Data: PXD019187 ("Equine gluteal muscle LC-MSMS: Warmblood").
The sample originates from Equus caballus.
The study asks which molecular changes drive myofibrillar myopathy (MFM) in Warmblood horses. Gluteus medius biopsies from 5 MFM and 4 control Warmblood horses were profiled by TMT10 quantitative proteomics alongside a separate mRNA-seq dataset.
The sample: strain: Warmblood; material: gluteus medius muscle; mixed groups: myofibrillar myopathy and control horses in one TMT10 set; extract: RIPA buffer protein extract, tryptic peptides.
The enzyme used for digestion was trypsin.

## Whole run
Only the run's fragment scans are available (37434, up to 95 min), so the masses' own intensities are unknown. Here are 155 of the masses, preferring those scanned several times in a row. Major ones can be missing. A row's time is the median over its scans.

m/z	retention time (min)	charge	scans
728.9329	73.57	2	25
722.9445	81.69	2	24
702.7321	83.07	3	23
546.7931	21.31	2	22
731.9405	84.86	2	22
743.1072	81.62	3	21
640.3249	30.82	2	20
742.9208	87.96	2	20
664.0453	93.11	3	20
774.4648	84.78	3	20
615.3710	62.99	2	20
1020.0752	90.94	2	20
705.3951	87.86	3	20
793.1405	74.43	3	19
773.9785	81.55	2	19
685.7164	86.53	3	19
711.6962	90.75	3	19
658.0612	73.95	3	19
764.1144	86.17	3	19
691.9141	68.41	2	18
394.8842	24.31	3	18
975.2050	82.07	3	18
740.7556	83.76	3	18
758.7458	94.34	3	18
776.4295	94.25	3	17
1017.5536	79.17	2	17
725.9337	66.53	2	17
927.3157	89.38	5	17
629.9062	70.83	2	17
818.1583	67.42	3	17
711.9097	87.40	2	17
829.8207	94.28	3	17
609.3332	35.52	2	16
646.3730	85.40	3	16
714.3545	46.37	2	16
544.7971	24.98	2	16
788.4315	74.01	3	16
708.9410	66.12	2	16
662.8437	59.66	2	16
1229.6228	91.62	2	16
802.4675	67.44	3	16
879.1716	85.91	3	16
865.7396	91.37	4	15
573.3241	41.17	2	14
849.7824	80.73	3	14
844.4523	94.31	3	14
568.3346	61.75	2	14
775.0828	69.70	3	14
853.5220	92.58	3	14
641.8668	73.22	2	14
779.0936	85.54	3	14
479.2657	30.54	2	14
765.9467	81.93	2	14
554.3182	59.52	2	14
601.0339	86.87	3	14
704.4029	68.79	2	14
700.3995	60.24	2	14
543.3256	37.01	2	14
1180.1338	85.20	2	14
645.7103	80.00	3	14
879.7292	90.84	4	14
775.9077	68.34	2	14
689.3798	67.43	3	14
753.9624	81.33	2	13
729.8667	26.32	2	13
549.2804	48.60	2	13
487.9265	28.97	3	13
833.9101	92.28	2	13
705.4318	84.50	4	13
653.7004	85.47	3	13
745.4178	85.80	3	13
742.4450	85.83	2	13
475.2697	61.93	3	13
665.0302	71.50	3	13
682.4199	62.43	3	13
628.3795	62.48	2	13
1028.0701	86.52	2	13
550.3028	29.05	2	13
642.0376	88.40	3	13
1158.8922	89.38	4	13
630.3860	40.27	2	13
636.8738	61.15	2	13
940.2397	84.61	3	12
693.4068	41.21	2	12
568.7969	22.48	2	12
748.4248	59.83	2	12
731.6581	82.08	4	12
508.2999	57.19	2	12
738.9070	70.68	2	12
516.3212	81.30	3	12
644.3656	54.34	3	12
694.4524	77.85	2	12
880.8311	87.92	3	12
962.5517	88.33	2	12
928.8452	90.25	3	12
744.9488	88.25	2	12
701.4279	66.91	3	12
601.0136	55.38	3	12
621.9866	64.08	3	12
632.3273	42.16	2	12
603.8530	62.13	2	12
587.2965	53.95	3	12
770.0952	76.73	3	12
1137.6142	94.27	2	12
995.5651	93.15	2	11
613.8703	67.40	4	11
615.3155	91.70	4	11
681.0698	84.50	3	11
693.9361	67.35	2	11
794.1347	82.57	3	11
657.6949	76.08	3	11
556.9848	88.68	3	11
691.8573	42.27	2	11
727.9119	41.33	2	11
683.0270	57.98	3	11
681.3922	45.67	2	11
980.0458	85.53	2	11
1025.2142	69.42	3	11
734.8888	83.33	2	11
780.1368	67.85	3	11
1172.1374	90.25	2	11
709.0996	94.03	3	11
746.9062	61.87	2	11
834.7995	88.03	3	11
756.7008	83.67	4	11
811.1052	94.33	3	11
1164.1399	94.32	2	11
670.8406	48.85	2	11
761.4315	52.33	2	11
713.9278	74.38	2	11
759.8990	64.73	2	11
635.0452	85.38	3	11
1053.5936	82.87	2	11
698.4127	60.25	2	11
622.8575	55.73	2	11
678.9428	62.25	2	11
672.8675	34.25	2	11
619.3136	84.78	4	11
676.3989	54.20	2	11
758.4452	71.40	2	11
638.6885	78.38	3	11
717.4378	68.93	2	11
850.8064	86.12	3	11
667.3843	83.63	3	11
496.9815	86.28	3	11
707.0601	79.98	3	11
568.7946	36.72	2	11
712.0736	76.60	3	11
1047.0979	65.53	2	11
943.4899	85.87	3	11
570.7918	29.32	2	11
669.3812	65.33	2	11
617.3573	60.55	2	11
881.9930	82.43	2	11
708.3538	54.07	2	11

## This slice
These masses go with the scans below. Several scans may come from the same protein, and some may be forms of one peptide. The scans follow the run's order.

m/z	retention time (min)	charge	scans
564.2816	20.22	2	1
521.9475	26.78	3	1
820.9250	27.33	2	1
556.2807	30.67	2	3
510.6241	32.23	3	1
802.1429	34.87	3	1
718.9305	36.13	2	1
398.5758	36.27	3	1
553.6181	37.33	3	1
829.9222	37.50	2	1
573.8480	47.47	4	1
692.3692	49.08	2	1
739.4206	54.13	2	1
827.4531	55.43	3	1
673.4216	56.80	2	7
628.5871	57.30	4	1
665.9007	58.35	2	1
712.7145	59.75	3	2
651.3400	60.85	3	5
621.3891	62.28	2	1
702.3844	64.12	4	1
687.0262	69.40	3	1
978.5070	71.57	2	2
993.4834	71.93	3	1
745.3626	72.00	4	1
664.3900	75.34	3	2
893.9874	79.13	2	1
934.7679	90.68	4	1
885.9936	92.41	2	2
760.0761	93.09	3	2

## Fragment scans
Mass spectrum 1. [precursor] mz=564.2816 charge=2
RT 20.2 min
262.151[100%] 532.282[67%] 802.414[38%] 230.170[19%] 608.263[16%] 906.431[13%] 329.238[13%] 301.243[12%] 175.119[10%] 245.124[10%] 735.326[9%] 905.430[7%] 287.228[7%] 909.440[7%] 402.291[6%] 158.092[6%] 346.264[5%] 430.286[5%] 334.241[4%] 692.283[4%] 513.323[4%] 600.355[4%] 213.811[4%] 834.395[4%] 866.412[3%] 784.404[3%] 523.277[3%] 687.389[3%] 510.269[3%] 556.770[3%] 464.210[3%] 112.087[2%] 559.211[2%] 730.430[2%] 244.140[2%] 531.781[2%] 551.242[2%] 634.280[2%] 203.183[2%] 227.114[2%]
Candidate: [+229.1629]-VTM[+15.9949]SSDSR (very high, 99%)
Protein: Dihydrolipoamide acetyltransferase component of pyruvate dehydrogenase complex (PDHX, A0A3Q2H4F7)
Peak annotations: y2 (262.151), precursor-64^2+ (532.282), b6-64 (802.414), tag ion (230.170), b1 (329.238), a1 (301.243), y1 (175.119), y2-17 (245.124), y7-64 (735.326), a2 (402.291), y1-17 (158.092), b2 (430.286), b3-64 (513.323), b4-64 (600.355), b6 (866.412), b5-64 (687.389), y4 (464.210), imm(R-17) (112.087), y2-18 (244.140), y5 (551.242), y6-64 (634.280)

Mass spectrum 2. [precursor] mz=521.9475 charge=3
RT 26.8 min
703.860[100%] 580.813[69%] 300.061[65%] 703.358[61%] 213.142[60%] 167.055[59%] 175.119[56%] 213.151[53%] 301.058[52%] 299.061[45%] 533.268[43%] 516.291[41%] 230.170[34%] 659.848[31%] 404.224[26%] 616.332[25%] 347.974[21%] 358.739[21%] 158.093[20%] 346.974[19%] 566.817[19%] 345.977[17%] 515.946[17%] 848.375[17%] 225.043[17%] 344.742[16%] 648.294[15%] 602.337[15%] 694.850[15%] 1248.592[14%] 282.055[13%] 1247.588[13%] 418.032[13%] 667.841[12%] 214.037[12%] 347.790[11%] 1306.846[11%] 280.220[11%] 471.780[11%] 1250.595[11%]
Candidate: [+229.1629]-K[+229.1629]EAEDEASAR (very high, 99%)
Protein: a variant or close relative of Lon protease homolog, mitochondrial (LONP1, A0A9L0SRM0)
Peak annotations: b6^2+ (580.813), y1 (175.119), y5 (533.268), b5^2+ (516.291), tag ion (230.170), b8^2+ (659.848), y4 (404.224), b7^2+ (616.332), b2^2+ (358.739), y1-17 (158.093), precursor-18^3+ (515.946), y8 (848.375), y6 (648.294)

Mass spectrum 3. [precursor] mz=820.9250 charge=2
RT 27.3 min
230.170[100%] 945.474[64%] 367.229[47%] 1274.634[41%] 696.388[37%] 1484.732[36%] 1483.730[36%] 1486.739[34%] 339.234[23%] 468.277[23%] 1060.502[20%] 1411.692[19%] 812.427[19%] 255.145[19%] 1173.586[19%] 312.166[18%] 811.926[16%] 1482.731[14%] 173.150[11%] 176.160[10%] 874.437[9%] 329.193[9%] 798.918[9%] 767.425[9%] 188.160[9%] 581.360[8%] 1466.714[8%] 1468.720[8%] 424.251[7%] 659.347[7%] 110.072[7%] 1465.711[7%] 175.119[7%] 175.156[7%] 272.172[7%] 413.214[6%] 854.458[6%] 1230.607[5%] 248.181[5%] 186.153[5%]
Candidate: [+229.1629]-HTLDASQGTATGPR (very high, 99%)
Protein: Dihydrolipoamide acetyltransferase component of pyruvate dehydrogenase complex (PDHX, A0A3Q2H4F7)
Peak annotations: tag ion (230.170), y10 (945.474), b1 (367.229), y13 (1274.634), b4 (696.388), a1 (339.234), b2 (468.277), y11 (1060.502), precursor-18^2+ isotope (812.427), y2-17 (255.145), y12 (1173.586), y3-17 (312.166), precursor-18^2+ (811.926), y9 (874.437), y3 (329.193), b5 (767.425), b3 (581.360), y7 (659.347), imm(H) (110.072), y1 (175.119), y2 (272.172), y4-17 (413.214), b6 (854.458)

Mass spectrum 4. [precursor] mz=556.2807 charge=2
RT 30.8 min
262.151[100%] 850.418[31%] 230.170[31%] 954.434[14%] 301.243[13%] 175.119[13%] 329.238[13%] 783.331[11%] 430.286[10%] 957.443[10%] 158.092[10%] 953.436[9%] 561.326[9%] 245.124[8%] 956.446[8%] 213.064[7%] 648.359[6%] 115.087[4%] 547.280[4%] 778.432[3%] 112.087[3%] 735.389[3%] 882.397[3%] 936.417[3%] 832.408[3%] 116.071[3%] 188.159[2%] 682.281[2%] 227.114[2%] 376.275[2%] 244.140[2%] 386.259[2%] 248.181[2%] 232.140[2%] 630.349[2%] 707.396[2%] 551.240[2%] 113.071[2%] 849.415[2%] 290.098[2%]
Relative to scan 1, the neutral mass is about 16.00 Da lighter. Recurring here: scan 1's b1, b2, y1, y2 and y5. Moved by the same mass: that scan's b6 to 850.418.
Candidate: [+229.1629]-VTMSSDSR (very high, 99%)
Protein: Dihydrolipoamide acetyltransferase component of pyruvate dehydrogenase complex (PDHX, A0A3Q2H4F7)
Peak annotations: y2 (262.151), b6 (850.418), tag ion (230.170), a1 (301.243), y1 (175.119), b1 (329.238), y7 (783.331), b2 (430.286), y1-17 (158.092), b3 (561.326), y2-17 (245.124), b4 (648.359), precursor-18^2+ (547.280), imm(R-17) (112.087), b5 (735.389), b6-18 (832.408), y6 (682.281), y2-18 (244.140), b4-18 (630.349), a5 (707.396), y5 (551.240), internal-SSD (290.098)

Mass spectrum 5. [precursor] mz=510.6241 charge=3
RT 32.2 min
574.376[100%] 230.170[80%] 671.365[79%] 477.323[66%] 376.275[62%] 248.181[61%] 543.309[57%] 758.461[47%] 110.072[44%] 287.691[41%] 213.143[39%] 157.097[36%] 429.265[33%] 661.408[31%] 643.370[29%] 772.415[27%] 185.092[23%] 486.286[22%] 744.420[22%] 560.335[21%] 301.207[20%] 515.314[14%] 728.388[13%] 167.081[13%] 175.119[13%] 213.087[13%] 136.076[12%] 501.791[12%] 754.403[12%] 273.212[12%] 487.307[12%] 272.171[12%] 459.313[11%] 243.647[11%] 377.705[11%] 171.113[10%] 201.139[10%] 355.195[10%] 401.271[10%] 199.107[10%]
Candidate: [+229.1629]-AQGGQTPSPTK[+229.1629] (very high, 99%)
Protein: RNA-binding protein 24 (CAP2, A0A5F5PW32)
Peak annotations: y3 (574.376), tag ion (230.170), b5 (671.365), y2 (477.323), y1 (376.275), b4 (543.309), y5 (758.461), y3^2+ (287.691), internal-PS-28 (157.097), b2 (429.265), y4 (661.408), a5 (643.370), b6 (772.415), internal-PS (185.092), b3 (486.286), a6 (744.420), b1 (301.207), a4 (515.314), internal-PS-18 (167.081), b6-18 (754.403), a1 (273.212), y2-18 (459.313), internal-TP-28 (171.113), a2 (401.271), internal-TP (199.107)

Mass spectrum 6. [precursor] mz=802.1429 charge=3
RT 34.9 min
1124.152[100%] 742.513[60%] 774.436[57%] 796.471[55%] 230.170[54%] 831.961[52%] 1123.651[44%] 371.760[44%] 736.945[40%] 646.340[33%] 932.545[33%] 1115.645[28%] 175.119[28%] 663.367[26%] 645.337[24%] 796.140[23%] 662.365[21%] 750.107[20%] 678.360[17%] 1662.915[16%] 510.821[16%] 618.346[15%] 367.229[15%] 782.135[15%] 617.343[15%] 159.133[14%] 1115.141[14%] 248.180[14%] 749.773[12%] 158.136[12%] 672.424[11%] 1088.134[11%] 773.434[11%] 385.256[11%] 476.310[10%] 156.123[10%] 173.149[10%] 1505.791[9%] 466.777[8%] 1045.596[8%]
Candidate: [+229.1629]-TK[+229.1629]EDEK[+229.1629]EDK[+229.1629]PIR (very high, 99%)
Protein: 26S proteasome regulatory subunit 7 (PSMC2, A0A3Q2KTE7)
Peak annotations: y4 (742.513), precursor-17^3+ (796.471), tag ion (230.170), b8^2+ (831.961), y4^2+ (371.760), y8^2+ (736.945), b4 (932.545), y1 (175.119), precursor-18^3+ (796.140), b8 (1662.915), y7^2+ (672.424), y3 (385.256), b4^2+ (466.777)

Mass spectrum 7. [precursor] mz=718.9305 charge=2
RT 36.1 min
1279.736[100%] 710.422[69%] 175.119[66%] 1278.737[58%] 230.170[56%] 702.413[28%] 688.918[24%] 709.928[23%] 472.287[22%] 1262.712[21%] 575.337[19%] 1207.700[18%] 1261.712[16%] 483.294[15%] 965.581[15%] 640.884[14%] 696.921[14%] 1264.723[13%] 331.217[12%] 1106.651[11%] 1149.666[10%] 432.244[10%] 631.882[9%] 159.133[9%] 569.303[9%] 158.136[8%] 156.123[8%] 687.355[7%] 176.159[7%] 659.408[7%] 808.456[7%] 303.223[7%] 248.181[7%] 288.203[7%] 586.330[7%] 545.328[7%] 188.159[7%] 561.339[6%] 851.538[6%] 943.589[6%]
Candidate: [+229.1629]-TYK[+229.1629]NPSLR (very high, 99%)
Protein: RNA-binding protein 24 (CAP2, A0A5F5PW32)
Peak annotations: precursor-17^2+ (710.422), y1 (175.119), tag ion (230.170), precursor-18^2+ (709.928), y4 (472.287), b6^2+ (575.337), b4^2+ (483.294), b4 (965.581), b1 (331.217), y7 (1106.651), b6 (1149.666), b7^2+ (631.882), y5-17 (569.303), a1 (303.223), y2 (288.203), y5 (586.330), b3 (851.538), y6 (943.589)

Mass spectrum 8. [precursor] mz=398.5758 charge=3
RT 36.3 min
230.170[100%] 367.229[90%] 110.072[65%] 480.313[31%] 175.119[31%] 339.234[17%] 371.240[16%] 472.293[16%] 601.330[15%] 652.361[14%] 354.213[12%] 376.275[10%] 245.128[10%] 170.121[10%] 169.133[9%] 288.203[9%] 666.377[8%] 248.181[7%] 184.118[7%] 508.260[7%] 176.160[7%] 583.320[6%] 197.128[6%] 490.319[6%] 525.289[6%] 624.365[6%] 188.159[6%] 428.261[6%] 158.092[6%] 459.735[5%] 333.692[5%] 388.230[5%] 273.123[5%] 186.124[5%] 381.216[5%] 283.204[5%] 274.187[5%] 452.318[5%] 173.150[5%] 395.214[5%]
Candidate: [+229.1629]-HLIETPVR (very high, 99%)
Protein: Heat shock protein beta-3 (HSPB3, F6PKL0)
Peak annotations: tag ion (230.170), b1 (367.229), imm(H) (110.072), b2 (480.313), y1 (175.119), a1 (339.234), y3 (371.240), y5 (601.330), y3-17 (354.213), internal-PV-28 (169.133), b1^2+ (184.118), y5-18 (583.320), internal-PV (197.128), y1-17 (158.092), y3^2+ (186.124), y2 (274.187), a2 (452.318)

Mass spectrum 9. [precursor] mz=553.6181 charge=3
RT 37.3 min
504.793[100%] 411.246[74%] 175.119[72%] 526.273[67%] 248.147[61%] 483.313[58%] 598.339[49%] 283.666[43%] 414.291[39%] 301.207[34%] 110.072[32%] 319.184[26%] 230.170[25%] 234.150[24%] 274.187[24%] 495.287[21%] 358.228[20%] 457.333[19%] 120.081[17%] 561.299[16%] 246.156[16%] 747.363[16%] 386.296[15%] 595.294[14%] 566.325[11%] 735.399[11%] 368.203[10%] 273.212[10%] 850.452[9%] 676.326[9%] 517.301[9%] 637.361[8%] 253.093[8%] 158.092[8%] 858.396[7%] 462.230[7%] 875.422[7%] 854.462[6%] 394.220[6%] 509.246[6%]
Candidate: [+229.1629]-GAHAAFQADVSEAR (very high, 99%)
Protein: (3R)-3-hydroxyacyl-CoA dehydrogenase (HSD17B8, F6ZN64)
Peak annotations: y1 (175.119), b3^2+ (248.147), b4^2+ (283.666), imm(H) (110.072), b5^2+ (319.184), tag ion (230.170), b3 (495.287), b2 (358.228), imm(F) (120.081), y5 (561.299), y2 (246.156), y7 (747.363), b4 (566.325), y6 (676.326), b5 (637.361), y1-17 (158.092), y8-17 (858.396), y4 (462.230), y8 (875.422)

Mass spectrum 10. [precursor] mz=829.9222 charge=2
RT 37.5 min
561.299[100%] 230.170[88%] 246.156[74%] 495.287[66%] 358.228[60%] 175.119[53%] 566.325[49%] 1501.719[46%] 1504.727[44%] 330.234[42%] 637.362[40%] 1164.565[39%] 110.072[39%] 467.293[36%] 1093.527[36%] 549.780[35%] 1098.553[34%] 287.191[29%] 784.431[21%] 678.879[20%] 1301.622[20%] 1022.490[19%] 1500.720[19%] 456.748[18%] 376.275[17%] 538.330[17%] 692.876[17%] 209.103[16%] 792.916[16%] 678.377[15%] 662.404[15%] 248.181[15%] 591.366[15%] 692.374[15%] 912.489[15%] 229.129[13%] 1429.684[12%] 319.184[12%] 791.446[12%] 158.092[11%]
Same neutral mass as scan 9, in a different charge state and at about the same time. Recurring here: that scan's b2, b3, b4, b5, y1, y2 and y5.
Candidate: [+229.1629]-GAHAAFQADVSEAR (very high, 99%)
Protein: (3R)-3-hydroxyacyl-CoA dehydrogenase (HSD17B8, F6ZN64)
Peak annotations: y5 (561.299), tag ion (230.170), y2 (246.156), b3 (495.287), b2 (358.228), y1 (175.119), b4 (566.325), a2 (330.234), b5 (637.362), y11 (1164.565), imm(H) (110.072), a3 (467.293), y10 (1093.527), b9^2+ (549.780), b9 (1098.553), b1 (287.191), b6 (784.431), y12 (1301.622), y9 (1022.490), b7^2+ (456.748), a4 (538.330), internal-AH (209.103), b7 (912.489), y2-17 (229.129), y1-17 (158.092)

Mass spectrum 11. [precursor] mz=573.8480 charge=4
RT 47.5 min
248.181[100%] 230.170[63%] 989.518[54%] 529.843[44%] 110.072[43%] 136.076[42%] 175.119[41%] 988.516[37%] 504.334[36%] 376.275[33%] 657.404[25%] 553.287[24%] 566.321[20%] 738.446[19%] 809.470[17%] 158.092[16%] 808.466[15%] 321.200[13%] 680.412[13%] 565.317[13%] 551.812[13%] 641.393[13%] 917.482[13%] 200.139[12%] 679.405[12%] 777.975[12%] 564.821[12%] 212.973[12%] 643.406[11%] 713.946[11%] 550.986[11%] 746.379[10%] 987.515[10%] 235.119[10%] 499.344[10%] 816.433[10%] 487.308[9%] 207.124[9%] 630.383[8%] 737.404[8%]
Candidate: [+229.1629]-GLVMAK[+229.1629]PGTIQPHQK[+229.1629] (very high, 99%)
Protein: Elongation factor Tu (TUFM, F7E244)
Peak annotations: tag ion (230.170), b6^2+ (529.843), imm(H) (110.072), y2 (504.334), y1 (376.275), b9^2+ (657.404), y4 (738.446), y3^2+ (321.200), y3 (641.393), b11^2+ (777.975), b10^2+ (713.946), b3 (499.344), y2-17 (487.308), b4 (630.383)

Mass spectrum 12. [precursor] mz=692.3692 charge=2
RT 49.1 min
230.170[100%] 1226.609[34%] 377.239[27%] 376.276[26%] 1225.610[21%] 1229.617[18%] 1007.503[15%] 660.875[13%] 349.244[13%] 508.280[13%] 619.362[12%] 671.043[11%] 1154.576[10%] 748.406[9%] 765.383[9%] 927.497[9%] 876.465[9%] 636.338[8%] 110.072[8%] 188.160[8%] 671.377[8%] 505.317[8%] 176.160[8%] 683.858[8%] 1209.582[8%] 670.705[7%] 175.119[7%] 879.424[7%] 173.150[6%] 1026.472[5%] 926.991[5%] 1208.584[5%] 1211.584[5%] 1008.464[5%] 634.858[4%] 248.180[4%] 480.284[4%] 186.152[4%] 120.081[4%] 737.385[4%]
Candidate: [+229.1629]-FMQENEK[+229.1629] (very high, 99%)
Protein: B-cell receptor-associated protein (BCAP29, F6ZWF1)
Peak annotations: tag ion (230.170), b1 (377.239), y1 (376.276), y6 (1007.503), a1 (349.244), b2 (508.280), y3 (619.362), y4 (748.406), b4 (765.383), y5 (876.465), b3 (636.338), y2 (505.317), precursor-17^2+ (683.858), b5 (879.424), b6 (1008.464), a2 (480.284), imm(F) (120.081), a4 (737.385)

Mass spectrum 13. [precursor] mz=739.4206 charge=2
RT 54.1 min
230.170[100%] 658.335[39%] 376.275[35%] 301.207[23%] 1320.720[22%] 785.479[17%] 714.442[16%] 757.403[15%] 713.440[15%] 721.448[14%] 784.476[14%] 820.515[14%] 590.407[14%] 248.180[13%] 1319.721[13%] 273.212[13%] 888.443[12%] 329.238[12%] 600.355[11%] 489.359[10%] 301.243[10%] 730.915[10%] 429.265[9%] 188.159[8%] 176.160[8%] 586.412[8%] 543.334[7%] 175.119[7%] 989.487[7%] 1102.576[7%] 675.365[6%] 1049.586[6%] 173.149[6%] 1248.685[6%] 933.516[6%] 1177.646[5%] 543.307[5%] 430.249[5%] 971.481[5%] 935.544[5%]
Candidate: [+229.1629]-AQNDVMTLK[+229.1629] (very high, 99%)
Protein: B-cell receptor-associated protein (BCAP29, F6ZWF1)
Peak annotations: tag ion (230.170), b4 (658.335), y1 (376.275), b1 (301.207), b5 (757.403), y4 (721.448), y5 (820.515), y3 (590.407), a1 (273.212), b6 (888.443), y2 (489.359), precursor-17^2+ (730.915), b2 (429.265), b7 (989.487), b8 (1102.576), y7 (1049.586), y8 (1177.646), b3 (543.307), b7-18 (971.481), y6 (935.544)

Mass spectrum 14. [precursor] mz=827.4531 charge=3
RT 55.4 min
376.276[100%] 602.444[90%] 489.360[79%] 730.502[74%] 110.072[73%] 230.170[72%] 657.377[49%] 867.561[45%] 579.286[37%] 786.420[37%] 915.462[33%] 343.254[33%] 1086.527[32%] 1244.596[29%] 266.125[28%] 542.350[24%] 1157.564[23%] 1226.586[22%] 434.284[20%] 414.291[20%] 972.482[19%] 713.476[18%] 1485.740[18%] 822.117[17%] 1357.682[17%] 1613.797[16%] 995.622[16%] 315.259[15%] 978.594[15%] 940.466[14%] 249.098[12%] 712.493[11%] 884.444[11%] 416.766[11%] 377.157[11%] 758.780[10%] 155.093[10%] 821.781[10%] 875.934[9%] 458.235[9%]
Candidate: [+229.1629]-LAQDEEGNASLQQHQLIK[+229.1629] (very high, 99%)
Protein: Dihydrolipoamide acetyltransferase component of pyruvate dehydrogenase complex (PDHX, A0A3Q2H4F7)
Peak annotations: y1 (376.276), y3 (602.444), y2 (489.360), y4 (730.502), imm(H) (110.072), tag ion (230.170), b4 (657.377), y5 (867.561), b5 (786.420), b6 (915.462), b1 (343.254), b8 (1086.527), b10 (1244.596), internal-QH (266.125), b3 (542.350), b9 (1157.564), b10-18 (1226.586), y5^2+ (434.284), b2 (414.291), b7 (972.482), y4-17 (713.476), b12 (1485.740), precursor-17^3+ isotope (822.117), b11 (1357.682), b13 (1613.797), y6 (995.622), a1 (315.259), y6-17 (978.594), y4-18 (712.493), precursor-17^3+ (821.781), b14^2+ (875.934)

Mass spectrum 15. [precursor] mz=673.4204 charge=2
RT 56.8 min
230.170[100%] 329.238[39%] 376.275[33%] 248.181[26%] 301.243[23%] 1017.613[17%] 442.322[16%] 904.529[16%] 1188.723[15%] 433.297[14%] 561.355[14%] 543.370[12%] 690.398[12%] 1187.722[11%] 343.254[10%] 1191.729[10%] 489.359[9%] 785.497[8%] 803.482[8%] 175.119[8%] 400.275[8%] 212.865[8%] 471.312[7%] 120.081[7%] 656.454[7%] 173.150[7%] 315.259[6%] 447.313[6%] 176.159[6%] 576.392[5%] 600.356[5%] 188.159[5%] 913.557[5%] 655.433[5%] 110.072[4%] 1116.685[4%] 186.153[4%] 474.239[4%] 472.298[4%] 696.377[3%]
Candidate: [+229.1629]-VITLEQGK[+229.1629] (very high, 99%)
Protein: Methylmalonate-semialdehyde/malonate-semialdehyde dehydrogenase [acylating], mitochondrial (ALDH6A1, A0A3Q2KSA1)
Peak annotations: tag ion (230.170), b1 (329.238), y1 (376.275), a1 (301.243), y7 (1017.613), b2 (442.322), y6 (904.529), y2 (433.297), y3 (561.355), b3 (543.370), y4 (690.398), b5 (785.497), y5 (803.482), b4 (656.454), b6 (913.557)

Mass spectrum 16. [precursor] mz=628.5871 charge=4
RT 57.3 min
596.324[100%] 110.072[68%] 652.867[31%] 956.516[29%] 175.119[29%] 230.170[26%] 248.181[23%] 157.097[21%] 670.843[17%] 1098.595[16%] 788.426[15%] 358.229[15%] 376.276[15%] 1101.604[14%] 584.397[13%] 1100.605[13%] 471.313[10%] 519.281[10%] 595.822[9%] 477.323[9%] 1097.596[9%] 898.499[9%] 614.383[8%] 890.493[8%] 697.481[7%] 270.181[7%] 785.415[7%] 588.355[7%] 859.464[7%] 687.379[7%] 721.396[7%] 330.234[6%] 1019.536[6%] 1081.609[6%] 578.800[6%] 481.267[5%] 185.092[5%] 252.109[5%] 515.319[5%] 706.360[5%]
Candidate: [+229.1629]-SDK[+229.1629]WTDIHNPATNEVIGR (high, 90%)
Protein: Methylmalonate-semialdehyde/malonate-semialdehyde dehydrogenase [acylating], mitochondrial (ALDH6A1, A0A3Q2KSA1)
Peak annotations: b6^2+ (596.324), imm(H) (110.072), b7^2+ (652.867), y9 (956.516), y1 (175.119), tag ion (230.170), y7 (788.426), b9^3+ (519.281), internal-VIG (270.181), y8 (859.464), y6 (687.379), b8^2+ (721.396), b8^3+ (481.267), internal-HN (252.109)

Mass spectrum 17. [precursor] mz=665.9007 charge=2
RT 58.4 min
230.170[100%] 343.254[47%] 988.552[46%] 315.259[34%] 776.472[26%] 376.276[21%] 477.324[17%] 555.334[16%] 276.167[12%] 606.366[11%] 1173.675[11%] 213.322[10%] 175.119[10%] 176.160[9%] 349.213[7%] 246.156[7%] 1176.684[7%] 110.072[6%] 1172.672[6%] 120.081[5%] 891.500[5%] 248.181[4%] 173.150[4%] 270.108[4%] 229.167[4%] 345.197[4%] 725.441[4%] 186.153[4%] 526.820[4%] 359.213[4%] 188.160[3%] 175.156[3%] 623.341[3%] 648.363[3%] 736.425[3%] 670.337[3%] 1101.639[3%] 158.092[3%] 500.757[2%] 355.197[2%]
Candidate: [+229.1629]-LPDGIETK[+229.1629] (very high, 99%)
Protein: Heat shock protein beta-3 (HSPB3, F6PKL0)
Peak annotations: tag ion (230.170), b1 (343.254), y7 (988.552), a1 (315.259), y5 (776.472), y1 (376.276), y2 (477.324), b3 (555.334), y3 (606.366), y6 (891.500), internal-PDG (270.108), b5 (725.441)

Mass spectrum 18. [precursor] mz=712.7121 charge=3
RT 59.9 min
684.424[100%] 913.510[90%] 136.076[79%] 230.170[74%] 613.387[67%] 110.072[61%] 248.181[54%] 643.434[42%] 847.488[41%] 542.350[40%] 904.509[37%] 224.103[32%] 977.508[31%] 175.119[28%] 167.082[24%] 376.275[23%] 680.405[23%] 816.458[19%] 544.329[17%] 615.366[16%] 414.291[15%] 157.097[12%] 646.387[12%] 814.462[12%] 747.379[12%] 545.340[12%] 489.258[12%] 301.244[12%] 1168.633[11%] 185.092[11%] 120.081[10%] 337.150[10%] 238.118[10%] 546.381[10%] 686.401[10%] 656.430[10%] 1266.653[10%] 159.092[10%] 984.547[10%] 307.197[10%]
Candidate: [+229.1629]-ALQAAYGPSAPSM[+15.9949]TSAVLR (very high, 99%)
Protein: NADP-dependent oxidoreductase domain-containing protein (A0A9L0T605)
Peak annotations: b5 (684.424), y9-64 (913.510), imm(Y) (136.076), tag ion (230.170), b4 (613.387), b6 (847.488), b3 (542.350), b7 (904.509), y9 (977.508), y1 (175.119), internal-PS-18 (167.082), y8-64 (816.458), b2 (414.291), internal-PS-28 (157.097), y6 (646.387), y5 (545.340), y9^2+ (489.258), y12-64 (1168.633), internal-PS (185.092), a5 (656.430), y10-64 (984.547)

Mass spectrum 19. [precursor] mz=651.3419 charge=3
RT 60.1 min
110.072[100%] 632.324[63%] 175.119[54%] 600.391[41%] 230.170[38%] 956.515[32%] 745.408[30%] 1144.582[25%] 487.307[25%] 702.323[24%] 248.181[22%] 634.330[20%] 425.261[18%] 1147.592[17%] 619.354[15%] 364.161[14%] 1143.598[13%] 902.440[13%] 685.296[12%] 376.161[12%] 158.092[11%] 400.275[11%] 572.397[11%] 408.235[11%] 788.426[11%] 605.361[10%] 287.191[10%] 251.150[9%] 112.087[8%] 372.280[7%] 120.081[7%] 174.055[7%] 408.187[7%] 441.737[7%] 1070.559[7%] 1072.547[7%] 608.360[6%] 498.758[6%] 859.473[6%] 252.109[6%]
Compared with scan 16, this peptide measures about 559.32 Da lighter. Shared peaks include that scan's y1, y7 and y9. Shifted by that mass, divided by the ion's charge: scan 16's b8^2+ to 441.737 (b5^2+ here).
Candidate: [+229.1629]-WTDIHNPATNEVIGR (very high, 99%)
Protein: Methylmalonate-semialdehyde/malonate-semialdehyde dehydrogenase [acylating], mitochondrial (ALDH6A1, A0A3Q2KSA1)
Peak annotations: imm(H) (110.072), b3 (632.324), y1 (175.119), tag ion (230.170), y9 (956.515), b4 (745.408), y1-17 (158.092), y7 (788.426), internal-IH (251.150), imm(R-17) (112.087), b5^2+ (441.737), y10 (1070.559), b6^2+ (498.758), internal-HN (252.109)

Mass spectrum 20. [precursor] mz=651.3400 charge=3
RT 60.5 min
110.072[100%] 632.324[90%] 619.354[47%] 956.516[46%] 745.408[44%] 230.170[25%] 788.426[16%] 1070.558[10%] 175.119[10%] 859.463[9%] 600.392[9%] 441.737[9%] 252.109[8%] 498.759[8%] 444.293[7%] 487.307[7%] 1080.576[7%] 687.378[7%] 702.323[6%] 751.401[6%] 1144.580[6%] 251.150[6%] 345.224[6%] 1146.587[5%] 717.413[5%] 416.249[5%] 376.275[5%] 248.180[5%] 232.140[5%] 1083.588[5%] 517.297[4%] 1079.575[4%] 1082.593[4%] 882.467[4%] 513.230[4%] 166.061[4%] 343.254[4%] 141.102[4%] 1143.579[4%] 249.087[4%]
Same precursor as scan 19 and at about the same time. The peaks in common include scan 19's b3, b4, b5^2+, b6^2+, y1, y7, y9 and y10.
Candidate: [+229.1629]-WTDIHNPATNEVIGR (very high, 99%)
Protein: Methylmalonate-semialdehyde/malonate-semialdehyde dehydrogenase [acylating], mitochondrial (ALDH6A1, A0A3Q2KSA1)
Peak annotations: imm(H) (110.072), b3 (632.324), y9 (956.516), b4 (745.408), tag ion (230.170), y7 (788.426), y10 (1070.558), y1 (175.119), y8 (859.463), b5^2+ (441.737), internal-HN (252.109), b6^2+ (498.759), y4 (444.293), y6 (687.378), internal-IH (251.150), y3 (345.224), b8-18 (1146.587), a4 (717.413), b1 (416.249), y2 (232.140), b2 (517.297), b5 (882.467), internal-PATNE (513.230)

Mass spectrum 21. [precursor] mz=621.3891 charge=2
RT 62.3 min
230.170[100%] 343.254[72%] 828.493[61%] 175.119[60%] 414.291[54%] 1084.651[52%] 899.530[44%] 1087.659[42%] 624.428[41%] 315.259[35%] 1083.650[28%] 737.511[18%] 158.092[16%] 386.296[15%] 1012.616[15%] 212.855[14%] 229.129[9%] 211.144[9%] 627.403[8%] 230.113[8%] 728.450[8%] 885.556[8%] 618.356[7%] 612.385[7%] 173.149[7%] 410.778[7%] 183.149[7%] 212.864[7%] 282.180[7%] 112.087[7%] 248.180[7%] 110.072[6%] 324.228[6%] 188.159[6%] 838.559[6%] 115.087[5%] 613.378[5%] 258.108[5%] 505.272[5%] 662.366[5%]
Candidate: [+229.1629]-LAPILTSAAR (very high, 99%)
Protein: Bifunctional coenzyme A synthase (COASY, F6VW73)
Peak annotations: tag ion (230.170), b1 (343.254), y8 (828.493), y1 (175.119), b2 (414.291), y9 (899.530), b4 (624.428), a1 (315.259), b5 (737.511), y1-17 (158.092), a2 (386.296), y2-17 (229.129), internal-PI (211.144), internal-SAA (230.113), y6 (618.356), precursor-18^2+ (612.385), internal-PI-28 (183.149), internal-API (282.180), imm(R-17) (112.087), internal-PIL (324.228), b6 (838.559), y5 (505.272)

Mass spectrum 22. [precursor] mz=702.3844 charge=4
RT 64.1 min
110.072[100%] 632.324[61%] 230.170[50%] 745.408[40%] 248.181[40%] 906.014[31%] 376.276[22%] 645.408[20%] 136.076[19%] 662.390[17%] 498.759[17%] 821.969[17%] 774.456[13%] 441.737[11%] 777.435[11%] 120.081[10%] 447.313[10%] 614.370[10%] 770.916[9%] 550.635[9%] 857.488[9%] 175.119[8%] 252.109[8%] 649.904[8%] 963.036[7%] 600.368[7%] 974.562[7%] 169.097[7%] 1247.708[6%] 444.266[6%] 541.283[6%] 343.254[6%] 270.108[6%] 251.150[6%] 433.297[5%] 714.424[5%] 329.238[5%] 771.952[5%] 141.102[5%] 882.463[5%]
Against scan 19, this peptide measures about 854.50 Da heavier. The peaks in common include that scan's b3, b4, b5^2+ and b6^2+.
Candidate: [+229.1629]-WTDIHNPATNEVIGRVPEATK[+229.1629] (very high, 99%)
Protein: Methylmalonate-semialdehyde/malonate-semialdehyde dehydrogenase [acylating], mitochondrial (ALDH6A1, A0A3Q2KSA1)
Peak annotations: imm(H) (110.072), b3 (632.324), tag ion (230.170), b4 (745.408), y15^2+ (906.014), y1 (376.276), b6^2+ (498.759), y13^2+ (821.969), y5 (774.456), b5^2+ (441.737), y14^2+ (857.488), internal-HN (252.109), y10^2+ (649.904), y16^2+ (963.036), y9^2+ (600.368), internal-PA (169.097), internal-IH (251.150), y11^2+ (714.424), internal-PA-28 (141.102), b5 (882.463)

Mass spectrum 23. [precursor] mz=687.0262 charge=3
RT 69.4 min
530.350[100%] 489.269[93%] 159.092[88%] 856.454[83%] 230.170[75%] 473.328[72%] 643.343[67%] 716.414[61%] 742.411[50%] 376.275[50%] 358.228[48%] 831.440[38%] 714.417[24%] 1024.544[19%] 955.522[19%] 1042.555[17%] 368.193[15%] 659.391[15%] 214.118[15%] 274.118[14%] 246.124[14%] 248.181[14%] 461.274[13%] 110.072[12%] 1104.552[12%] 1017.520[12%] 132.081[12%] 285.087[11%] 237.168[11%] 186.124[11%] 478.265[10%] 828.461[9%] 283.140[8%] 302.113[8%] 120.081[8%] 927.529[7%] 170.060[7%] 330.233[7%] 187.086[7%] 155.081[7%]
Candidate: [+229.1629]-QMPGVNVSWDGEGPK[+229.1629] (very high, 99%)
Protein: Dihydrolipoamide acetyltransferase component of pyruvate dehydrogenase complex (PDHX, A0A3Q2H4F7)
Peak annotations: y3 (530.350), b2 (489.269), imm(W) (159.092), b6 (856.454), tag ion (230.170), y2 (473.328), b4 (643.343), y5 (716.414), b5 (742.411), y1 (376.275), b1 (358.228), y6 (831.440), a5 (714.417), b8-18 (1024.544), b7 (955.522), b8 (1042.555), internal-PGVN (368.193), y4 (659.391), internal-VN (214.118), internal-SW (274.118), internal-SW-28 (246.124), a2 (461.274), y8 (1104.552), y7 (1017.520), y2^2+ (237.168), internal-VN-28 (186.124), a6 (828.461), internal-WD (302.113), a7 (927.529), a1 (330.233), internal-PG (155.081)

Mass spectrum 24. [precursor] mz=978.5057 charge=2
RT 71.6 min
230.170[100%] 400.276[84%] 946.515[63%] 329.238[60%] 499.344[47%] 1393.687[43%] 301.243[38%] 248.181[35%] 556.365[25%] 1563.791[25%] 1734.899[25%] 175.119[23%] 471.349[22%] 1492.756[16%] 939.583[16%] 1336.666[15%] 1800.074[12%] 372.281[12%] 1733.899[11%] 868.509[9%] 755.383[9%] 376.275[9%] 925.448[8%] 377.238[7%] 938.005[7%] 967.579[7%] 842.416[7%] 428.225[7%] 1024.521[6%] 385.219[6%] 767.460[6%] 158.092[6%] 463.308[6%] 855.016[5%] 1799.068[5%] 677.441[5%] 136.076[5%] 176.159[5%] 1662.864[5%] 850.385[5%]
Candidate: [+229.1629]-VAVGPNTVM[+15.9949]SFYNGVR (very high, 99%)
Protein: Histone-lysine N-methyltransferase SETD7 (SETD7, A0A3Q2KSV8)
Peak annotations: tag ion (230.170), b2 (400.276), precursor-64^2+ (946.515), b1 (329.238), b3 (499.344), y13-64 (1393.687), a1 (301.243), b4 (556.365), y15-64 (1563.791), y1 (175.119), a3 (471.349), y14-64 (1492.756), a8 (939.583), y12-64 (1336.666), a2 (372.281), b7 (868.509), y6 (755.383), y8-64 (925.448), b8 (967.579), y7 (842.416), y4-17 (428.225), y9-64 (1024.521), b6 (767.460), y1-17 (158.092), imm(Y) (136.076)

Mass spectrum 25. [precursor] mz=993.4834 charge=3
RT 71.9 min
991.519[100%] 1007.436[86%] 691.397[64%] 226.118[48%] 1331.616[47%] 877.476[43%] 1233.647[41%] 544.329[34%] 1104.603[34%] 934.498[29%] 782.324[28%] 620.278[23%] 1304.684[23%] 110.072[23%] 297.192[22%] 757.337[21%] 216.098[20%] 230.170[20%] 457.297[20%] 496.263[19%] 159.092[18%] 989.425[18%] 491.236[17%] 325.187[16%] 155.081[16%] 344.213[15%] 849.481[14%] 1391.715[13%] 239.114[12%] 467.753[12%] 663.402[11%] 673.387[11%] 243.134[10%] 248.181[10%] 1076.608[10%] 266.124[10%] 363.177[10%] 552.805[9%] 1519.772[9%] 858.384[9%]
Candidate: [+229.1629]-NLSFWGGLEASQQPGAVPQHQEHTM (very high, 99%)
Protein: Voltage-dependent L-type calcium channel subunit beta-1 (CACNB1, A0A9L0RDJ8)
Peak annotations: b7 (991.519), y8 (1007.436), b4 (691.397), internal-QP (226.118), y12 (1331.616), b5 (877.476), b9 (1233.647), b3 (544.329), b8 (1104.603), b6 (934.498), y6 (782.324), internal-PQHQE (620.278), b10 (1304.684), imm(H) (110.072), internal-PQHQEH (757.337), internal-SQ (216.098), tag ion (230.170), b2 (457.297), imm(W) (159.092), y8-18 (989.425), internal-PQHQ (491.236), internal-VPQ (325.187), internal-PG (155.081), b1 (344.213), a5 (849.481), b11 (1391.715), internal-HT (239.114), a4 (663.402), b4-18 (673.387), internal-LE (243.134), a8 (1076.608), internal-QH (266.124), internal-PQH (363.177), b12 (1519.772)

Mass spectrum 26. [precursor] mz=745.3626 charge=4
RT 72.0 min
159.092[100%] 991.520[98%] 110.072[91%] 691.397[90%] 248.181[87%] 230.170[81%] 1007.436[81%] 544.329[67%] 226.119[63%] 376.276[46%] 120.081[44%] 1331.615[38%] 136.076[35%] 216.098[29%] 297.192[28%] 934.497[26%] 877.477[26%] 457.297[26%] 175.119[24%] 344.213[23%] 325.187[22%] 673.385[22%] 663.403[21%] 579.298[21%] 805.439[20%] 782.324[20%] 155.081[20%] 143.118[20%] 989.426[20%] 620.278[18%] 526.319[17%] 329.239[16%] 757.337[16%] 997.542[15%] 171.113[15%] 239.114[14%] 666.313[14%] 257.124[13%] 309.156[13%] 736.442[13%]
The same neutral mass as scan 25, in a different charge state and at about the same time. Shared peaks include that scan's b3, b4, b5, b6, b7, y6, y8 and y12.
Candidate: [+229.1629]-NLSFWGGLEASQQPGAVPQHQEHTM (high, 90%)
Protein: Voltage-dependent L-type calcium channel subunit beta-1 (CACNB1, A0A9L0RDJ8)
Peak annotations: imm(W) (159.092), b7 (991.520), imm(H) (110.072), b4 (691.397), tag ion (230.170), y8 (1007.436), b3 (544.329), internal-QP (226.119), imm(F) (120.081), y12 (1331.615), internal-SQ (216.098), b6 (934.497), b5 (877.477), b2 (457.297), b1 (344.213), internal-VPQ (325.187), b4-18 (673.385), a4 (663.403), y6 (782.324), internal-PG (155.081), internal-GL-28 (143.118), y8-18 (989.426), internal-PQHQE (620.278), b3-18 (526.319), internal-PQHQEH (757.337), internal-GL (171.113), internal-HT (239.114), y12^2+ (666.313), internal-QQ (257.124)

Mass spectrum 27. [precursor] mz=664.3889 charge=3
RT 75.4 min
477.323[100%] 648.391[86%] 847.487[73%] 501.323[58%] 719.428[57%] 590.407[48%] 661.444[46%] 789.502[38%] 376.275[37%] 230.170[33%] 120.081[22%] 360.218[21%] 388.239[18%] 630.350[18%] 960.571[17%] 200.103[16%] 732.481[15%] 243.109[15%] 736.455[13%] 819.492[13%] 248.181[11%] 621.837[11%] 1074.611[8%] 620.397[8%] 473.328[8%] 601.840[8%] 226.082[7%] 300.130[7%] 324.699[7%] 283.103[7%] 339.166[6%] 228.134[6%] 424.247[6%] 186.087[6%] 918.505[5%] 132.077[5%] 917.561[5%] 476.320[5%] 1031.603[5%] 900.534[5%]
Candidate: [+229.1629]-SALFAQLNQGAAITK[+229.1629] (very high, 99%)
Protein: RNA-binding protein 24 (CAP2, A0A5F5PW32)
Peak annotations: y2 (477.323), b4 (648.391), b6 (847.487), b3 (501.323), b5 (719.428), y3 (590.407), y4 (661.444), y6 (789.502), y1 (376.275), tag ion (230.170), imm(F) (120.081), b2 (388.239), b7 (960.571), internal-AQ (200.103), y5 (732.481), internal-NQ (243.109), a6 (819.492), b8 (1074.611), a4 (620.397), a3 (473.328), internal-NQG (300.130), internal-LN (228.134), internal-QG (186.087), y7 (917.561), y8 (1031.603), y7-17 (900.534)

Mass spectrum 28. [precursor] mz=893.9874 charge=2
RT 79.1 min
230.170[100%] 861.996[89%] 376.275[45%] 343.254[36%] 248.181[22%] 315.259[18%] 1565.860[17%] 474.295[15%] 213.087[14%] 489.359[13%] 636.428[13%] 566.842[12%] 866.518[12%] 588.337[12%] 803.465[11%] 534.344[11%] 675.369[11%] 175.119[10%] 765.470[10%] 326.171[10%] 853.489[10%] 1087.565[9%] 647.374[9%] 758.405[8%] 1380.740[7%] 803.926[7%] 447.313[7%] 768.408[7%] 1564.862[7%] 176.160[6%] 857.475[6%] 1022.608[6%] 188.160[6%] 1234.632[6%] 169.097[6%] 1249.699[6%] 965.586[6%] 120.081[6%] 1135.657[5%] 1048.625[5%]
Candidate: [+229.1629]-LMNSM[+15.9949]VTEFLK[+229.1629] (very high, 99%)
Protein: RNA-binding protein 24 (CAP2, A0A5F5PW32)
Peak annotations: tag ion (230.170), precursor-64^2+ (861.996), y1 (376.275), b1 (343.254), a1 (315.259), b2 (474.295), y2 (489.359), y3 (636.428), y5 (866.518), b3 (588.337), b4 (675.369), y4 (765.470), b8-64 (1087.565), a4 (647.374), b5-64 (758.405), y10-64 (1380.740), b6-64 (857.475), b9-64 (1234.632), y9-64 (1249.699), y6 (965.586), imm(F) (120.081), y8-64 (1135.657), y7-64 (1048.625)

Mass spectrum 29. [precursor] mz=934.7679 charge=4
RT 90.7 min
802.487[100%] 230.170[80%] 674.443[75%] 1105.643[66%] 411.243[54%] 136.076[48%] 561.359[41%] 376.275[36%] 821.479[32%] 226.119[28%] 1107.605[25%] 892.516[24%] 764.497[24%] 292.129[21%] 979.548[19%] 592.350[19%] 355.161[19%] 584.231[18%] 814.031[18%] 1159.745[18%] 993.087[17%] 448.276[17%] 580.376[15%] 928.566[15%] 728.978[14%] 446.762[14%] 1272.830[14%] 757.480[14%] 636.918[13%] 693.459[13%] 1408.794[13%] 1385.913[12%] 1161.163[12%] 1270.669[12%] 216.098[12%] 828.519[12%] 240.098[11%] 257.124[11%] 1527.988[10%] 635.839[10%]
Candidate: [+229.1629]-AFLLM[+15.9949]ASQYQQPQENDVAALLK[+229.1629]PISEK[+229.1629] (very high, 99%)
Protein: RNA-binding protein 24 (CAP2, A0A5F5PW32)
Peak annotations: y5 (802.487), tag ion (230.170), b4 (674.443), y16^2+ (1105.643), imm(Y) (136.076), b3 (561.359), y1 (376.275), b5 (821.479), internal-QP (226.119), b8 (1107.605), b6 (892.516), y10^2+ (764.497), internal-QY (292.129), b7 (979.548), y3 (592.350), internal-PQE (355.161), internal-PQEND (584.231), y11^2+ (814.031), y6 (1159.745), y14^2+ (993.087), b2 (448.276), y6^2+ (580.376), y13^2+ (928.566), y9^2+ (728.978), y7 (1272.830), b5-64 (757.480), y7^2+ (636.918), y8^2+ (693.459), y8 (1385.913), y17-17^2+ (1161.163), b9 (1270.669), internal-SQ (216.098), b6-64 (828.519), internal-QQ (257.124), y10 (1527.988)

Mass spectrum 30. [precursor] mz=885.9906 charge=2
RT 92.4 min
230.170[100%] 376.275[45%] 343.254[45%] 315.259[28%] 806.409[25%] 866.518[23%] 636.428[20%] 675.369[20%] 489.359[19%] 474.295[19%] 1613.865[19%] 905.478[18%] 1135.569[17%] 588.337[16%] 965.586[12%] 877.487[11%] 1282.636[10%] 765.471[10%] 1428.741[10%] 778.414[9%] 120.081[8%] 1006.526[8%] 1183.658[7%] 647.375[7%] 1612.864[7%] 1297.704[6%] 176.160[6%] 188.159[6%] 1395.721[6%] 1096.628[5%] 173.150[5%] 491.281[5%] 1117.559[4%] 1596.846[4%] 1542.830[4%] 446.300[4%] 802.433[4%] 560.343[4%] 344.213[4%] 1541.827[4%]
Against scan 28, this peptide measures about 15.99 Da lighter. Recurring here: that scan's b3, b4, y1, y2, y3, y4, y5 and y6.
Candidate: [+229.1629]-LMNSMVTEFLK[+229.1629] (very high, 99%)
Protein: RNA-binding protein 24 (CAP2, A0A5F5PW32)
Peak annotations: tag ion (230.170), y1 (376.275), b1 (343.254), a1 (315.259), b5 (806.409), y5 (866.518), y3 (636.428), b4 (675.369), y2 (489.359), b2 (474.295), b6 (905.478), b8 (1135.569), b3 (588.337), y6 (965.586), precursor-17^2+ (877.487), b9 (1282.636), y4 (765.471), y10 (1428.741), a5 (778.414), imm(F) (120.081), b7 (1006.526), y8 (1183.658), a4 (647.375), y9 (1297.704), b10 (1395.721), y7 (1096.628), b8-18 (1117.559), a2 (446.300), a3 (560.343)

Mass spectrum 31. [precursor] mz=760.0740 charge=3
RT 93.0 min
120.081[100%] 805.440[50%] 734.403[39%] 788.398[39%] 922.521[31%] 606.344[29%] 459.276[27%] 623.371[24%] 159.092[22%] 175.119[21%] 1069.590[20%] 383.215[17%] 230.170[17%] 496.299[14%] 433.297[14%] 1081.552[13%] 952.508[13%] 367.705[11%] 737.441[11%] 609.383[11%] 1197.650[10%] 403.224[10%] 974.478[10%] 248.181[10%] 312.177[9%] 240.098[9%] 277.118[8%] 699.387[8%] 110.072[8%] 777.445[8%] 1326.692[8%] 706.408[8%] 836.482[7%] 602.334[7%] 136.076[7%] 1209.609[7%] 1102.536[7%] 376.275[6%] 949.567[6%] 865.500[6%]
Candidate: [+229.1629]-AGTFQAFEQFGQQLLAHR (high, 90%)
Protein: Spectrin alpha chain, non-erythrocytic 1 (SPTAN1, A0A3Q2LB26)
Peak annotations: imm(F) (120.081), b6 (805.440), b5 (734.403), y8 (922.521), b4 (606.344), b3 (459.276), y1 (175.119), y9 (1069.590), y3 (383.215), tag ion (230.170), y4 (496.299), b8 (1081.552), b7 (952.508), y6 (737.441), y5 (609.383), y10 (1197.650), y2 (312.177), internal-FE (277.118), imm(H) (110.072), a6 (777.445), y11 (1326.692), a5 (706.408), b9 (1209.609), y7 (865.500)

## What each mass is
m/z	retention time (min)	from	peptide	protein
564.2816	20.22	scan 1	[+229.1629]-VTM[+15.9949]SSDSR	PDHX
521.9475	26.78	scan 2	[+229.1629]-K[+229.1629]EAEDEASAR	a variant or close relative of LONP1
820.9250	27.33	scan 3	[+229.1629]-HTLDASQGTATGPR	PDHX
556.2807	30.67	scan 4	[+229.1629]-VTMSSDSR	PDHX
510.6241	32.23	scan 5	[+229.1629]-AQGGQTPSPTK[+229.1629]	CAP2
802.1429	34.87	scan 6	[+229.1629]-TK[+229.1629]EDEK[+229.1629]EDK[+229.1629]PIR	PSMC2
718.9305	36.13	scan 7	[+229.1629]-TYK[+229.1629]NPSLR	CAP2
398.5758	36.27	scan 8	[+229.1629]-HLIETPVR	HSPB3
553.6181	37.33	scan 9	[+229.1629]-GAHAAFQADVSEAR	HSD17B8
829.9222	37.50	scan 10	[+229.1629]-GAHAAFQADVSEAR	HSD17B8
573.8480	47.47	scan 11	[+229.1629]-GLVMAK[+229.1629]PGTIQPHQK[+229.1629]	TUFM
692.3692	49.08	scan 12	[+229.1629]-FMQENEK[+229.1629]	BCAP29
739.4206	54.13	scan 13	[+229.1629]-AQNDVMTLK[+229.1629]	BCAP29
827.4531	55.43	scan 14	[+229.1629]-LAQDEEGNASLQQHQLIK[+229.1629]	PDHX
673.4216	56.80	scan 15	[+229.1629]-VITLEQGK[+229.1629]	ALDH6A1
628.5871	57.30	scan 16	[+229.1629]-SDK[+229.1629]WTDIHNPATNEVIGR	ALDH6A1
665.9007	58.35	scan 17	[+229.1629]-LPDGIETK[+229.1629]	HSPB3
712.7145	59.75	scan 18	[+229.1629]-ALQAAYGPSAPSM[+15.9949]TSAVLR	NADP-dependent oxidoreductase domain-containing protein (A0A9L0T605)
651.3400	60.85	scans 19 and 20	[+229.1629]-WTDIHNPATNEVIGR	ALDH6A1
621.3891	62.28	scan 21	[+229.1629]-LAPILTSAAR	COASY
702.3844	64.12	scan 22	[+229.1629]-WTDIHNPATNEVIGRVPEATK[+229.1629]	ALDH6A1
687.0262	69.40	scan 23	[+229.1629]-QMPGVNVSWDGEGPK[+229.1629]	PDHX
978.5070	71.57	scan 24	[+229.1629]-VAVGPNTVM[+15.9949]SFYNGVR	SETD7
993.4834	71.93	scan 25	[+229.1629]-NLSFWGGLEASQQPGAVPQHQEHTM	CACNB1
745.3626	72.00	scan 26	[+229.1629]-NLSFWGGLEASQQPGAVPQHQEHTM	CACNB1
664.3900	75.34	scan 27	[+229.1629]-SALFAQLNQGAAITK[+229.1629]	CAP2
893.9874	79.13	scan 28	[+229.1629]-LMNSM[+15.9949]VTEFLK[+229.1629]	CAP2
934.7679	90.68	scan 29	[+229.1629]-AFLLM[+15.9949]ASQYQQPQENDVAALLK[+229.1629]PISEK[+229.1629]	CAP2
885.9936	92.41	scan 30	[+229.1629]-LMNSMVTEFLK[+229.1629]	CAP2
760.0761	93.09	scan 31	[+229.1629]-AGTFQAFEQFGQQLLAHR	SPTAN1

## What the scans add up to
- Scans 1, 3, 4, 14 and 23: 4 peptides of Dihydrolipoamide acetyltransferase component of pyruvate dehydrogenase complex (PDHX, A0A3Q2H4F7). These scans cover residues 199-212, 346-360 and 455-480 of its 505 residues.
- Scans 5, 7, 27, 28, 29 and 30: 5 peptides of RNA-binding protein 24 (CAP2, A0A5F5PW32). These scans cover residues 168-178, 203-229, 377-391 and 402-420 of its 593 residues.
- Scans 8 and 17: 2 peptides of Heat shock protein beta-3 (HSPB3, F6PKL0). These scans cover residues 8-15 and 120-127 of its 150 residues.
- Scans 12 and 13: 2 peptides of B-cell receptor-associated protein (BCAP29, F6ZWF1). These scans cover residues 151-157 and 203-211 of its 244 residues.
- Scans 15, 16, 19, 20 and 22: 4 peptides of Methylmalonate-semialdehyde/malonate-semialdehyde dehydrogenase [acylating], mitochondrial (ALDH6A1, A0A3Q2KSA1). These scans cover residues 53-76 and 122-129 of its 535 residues.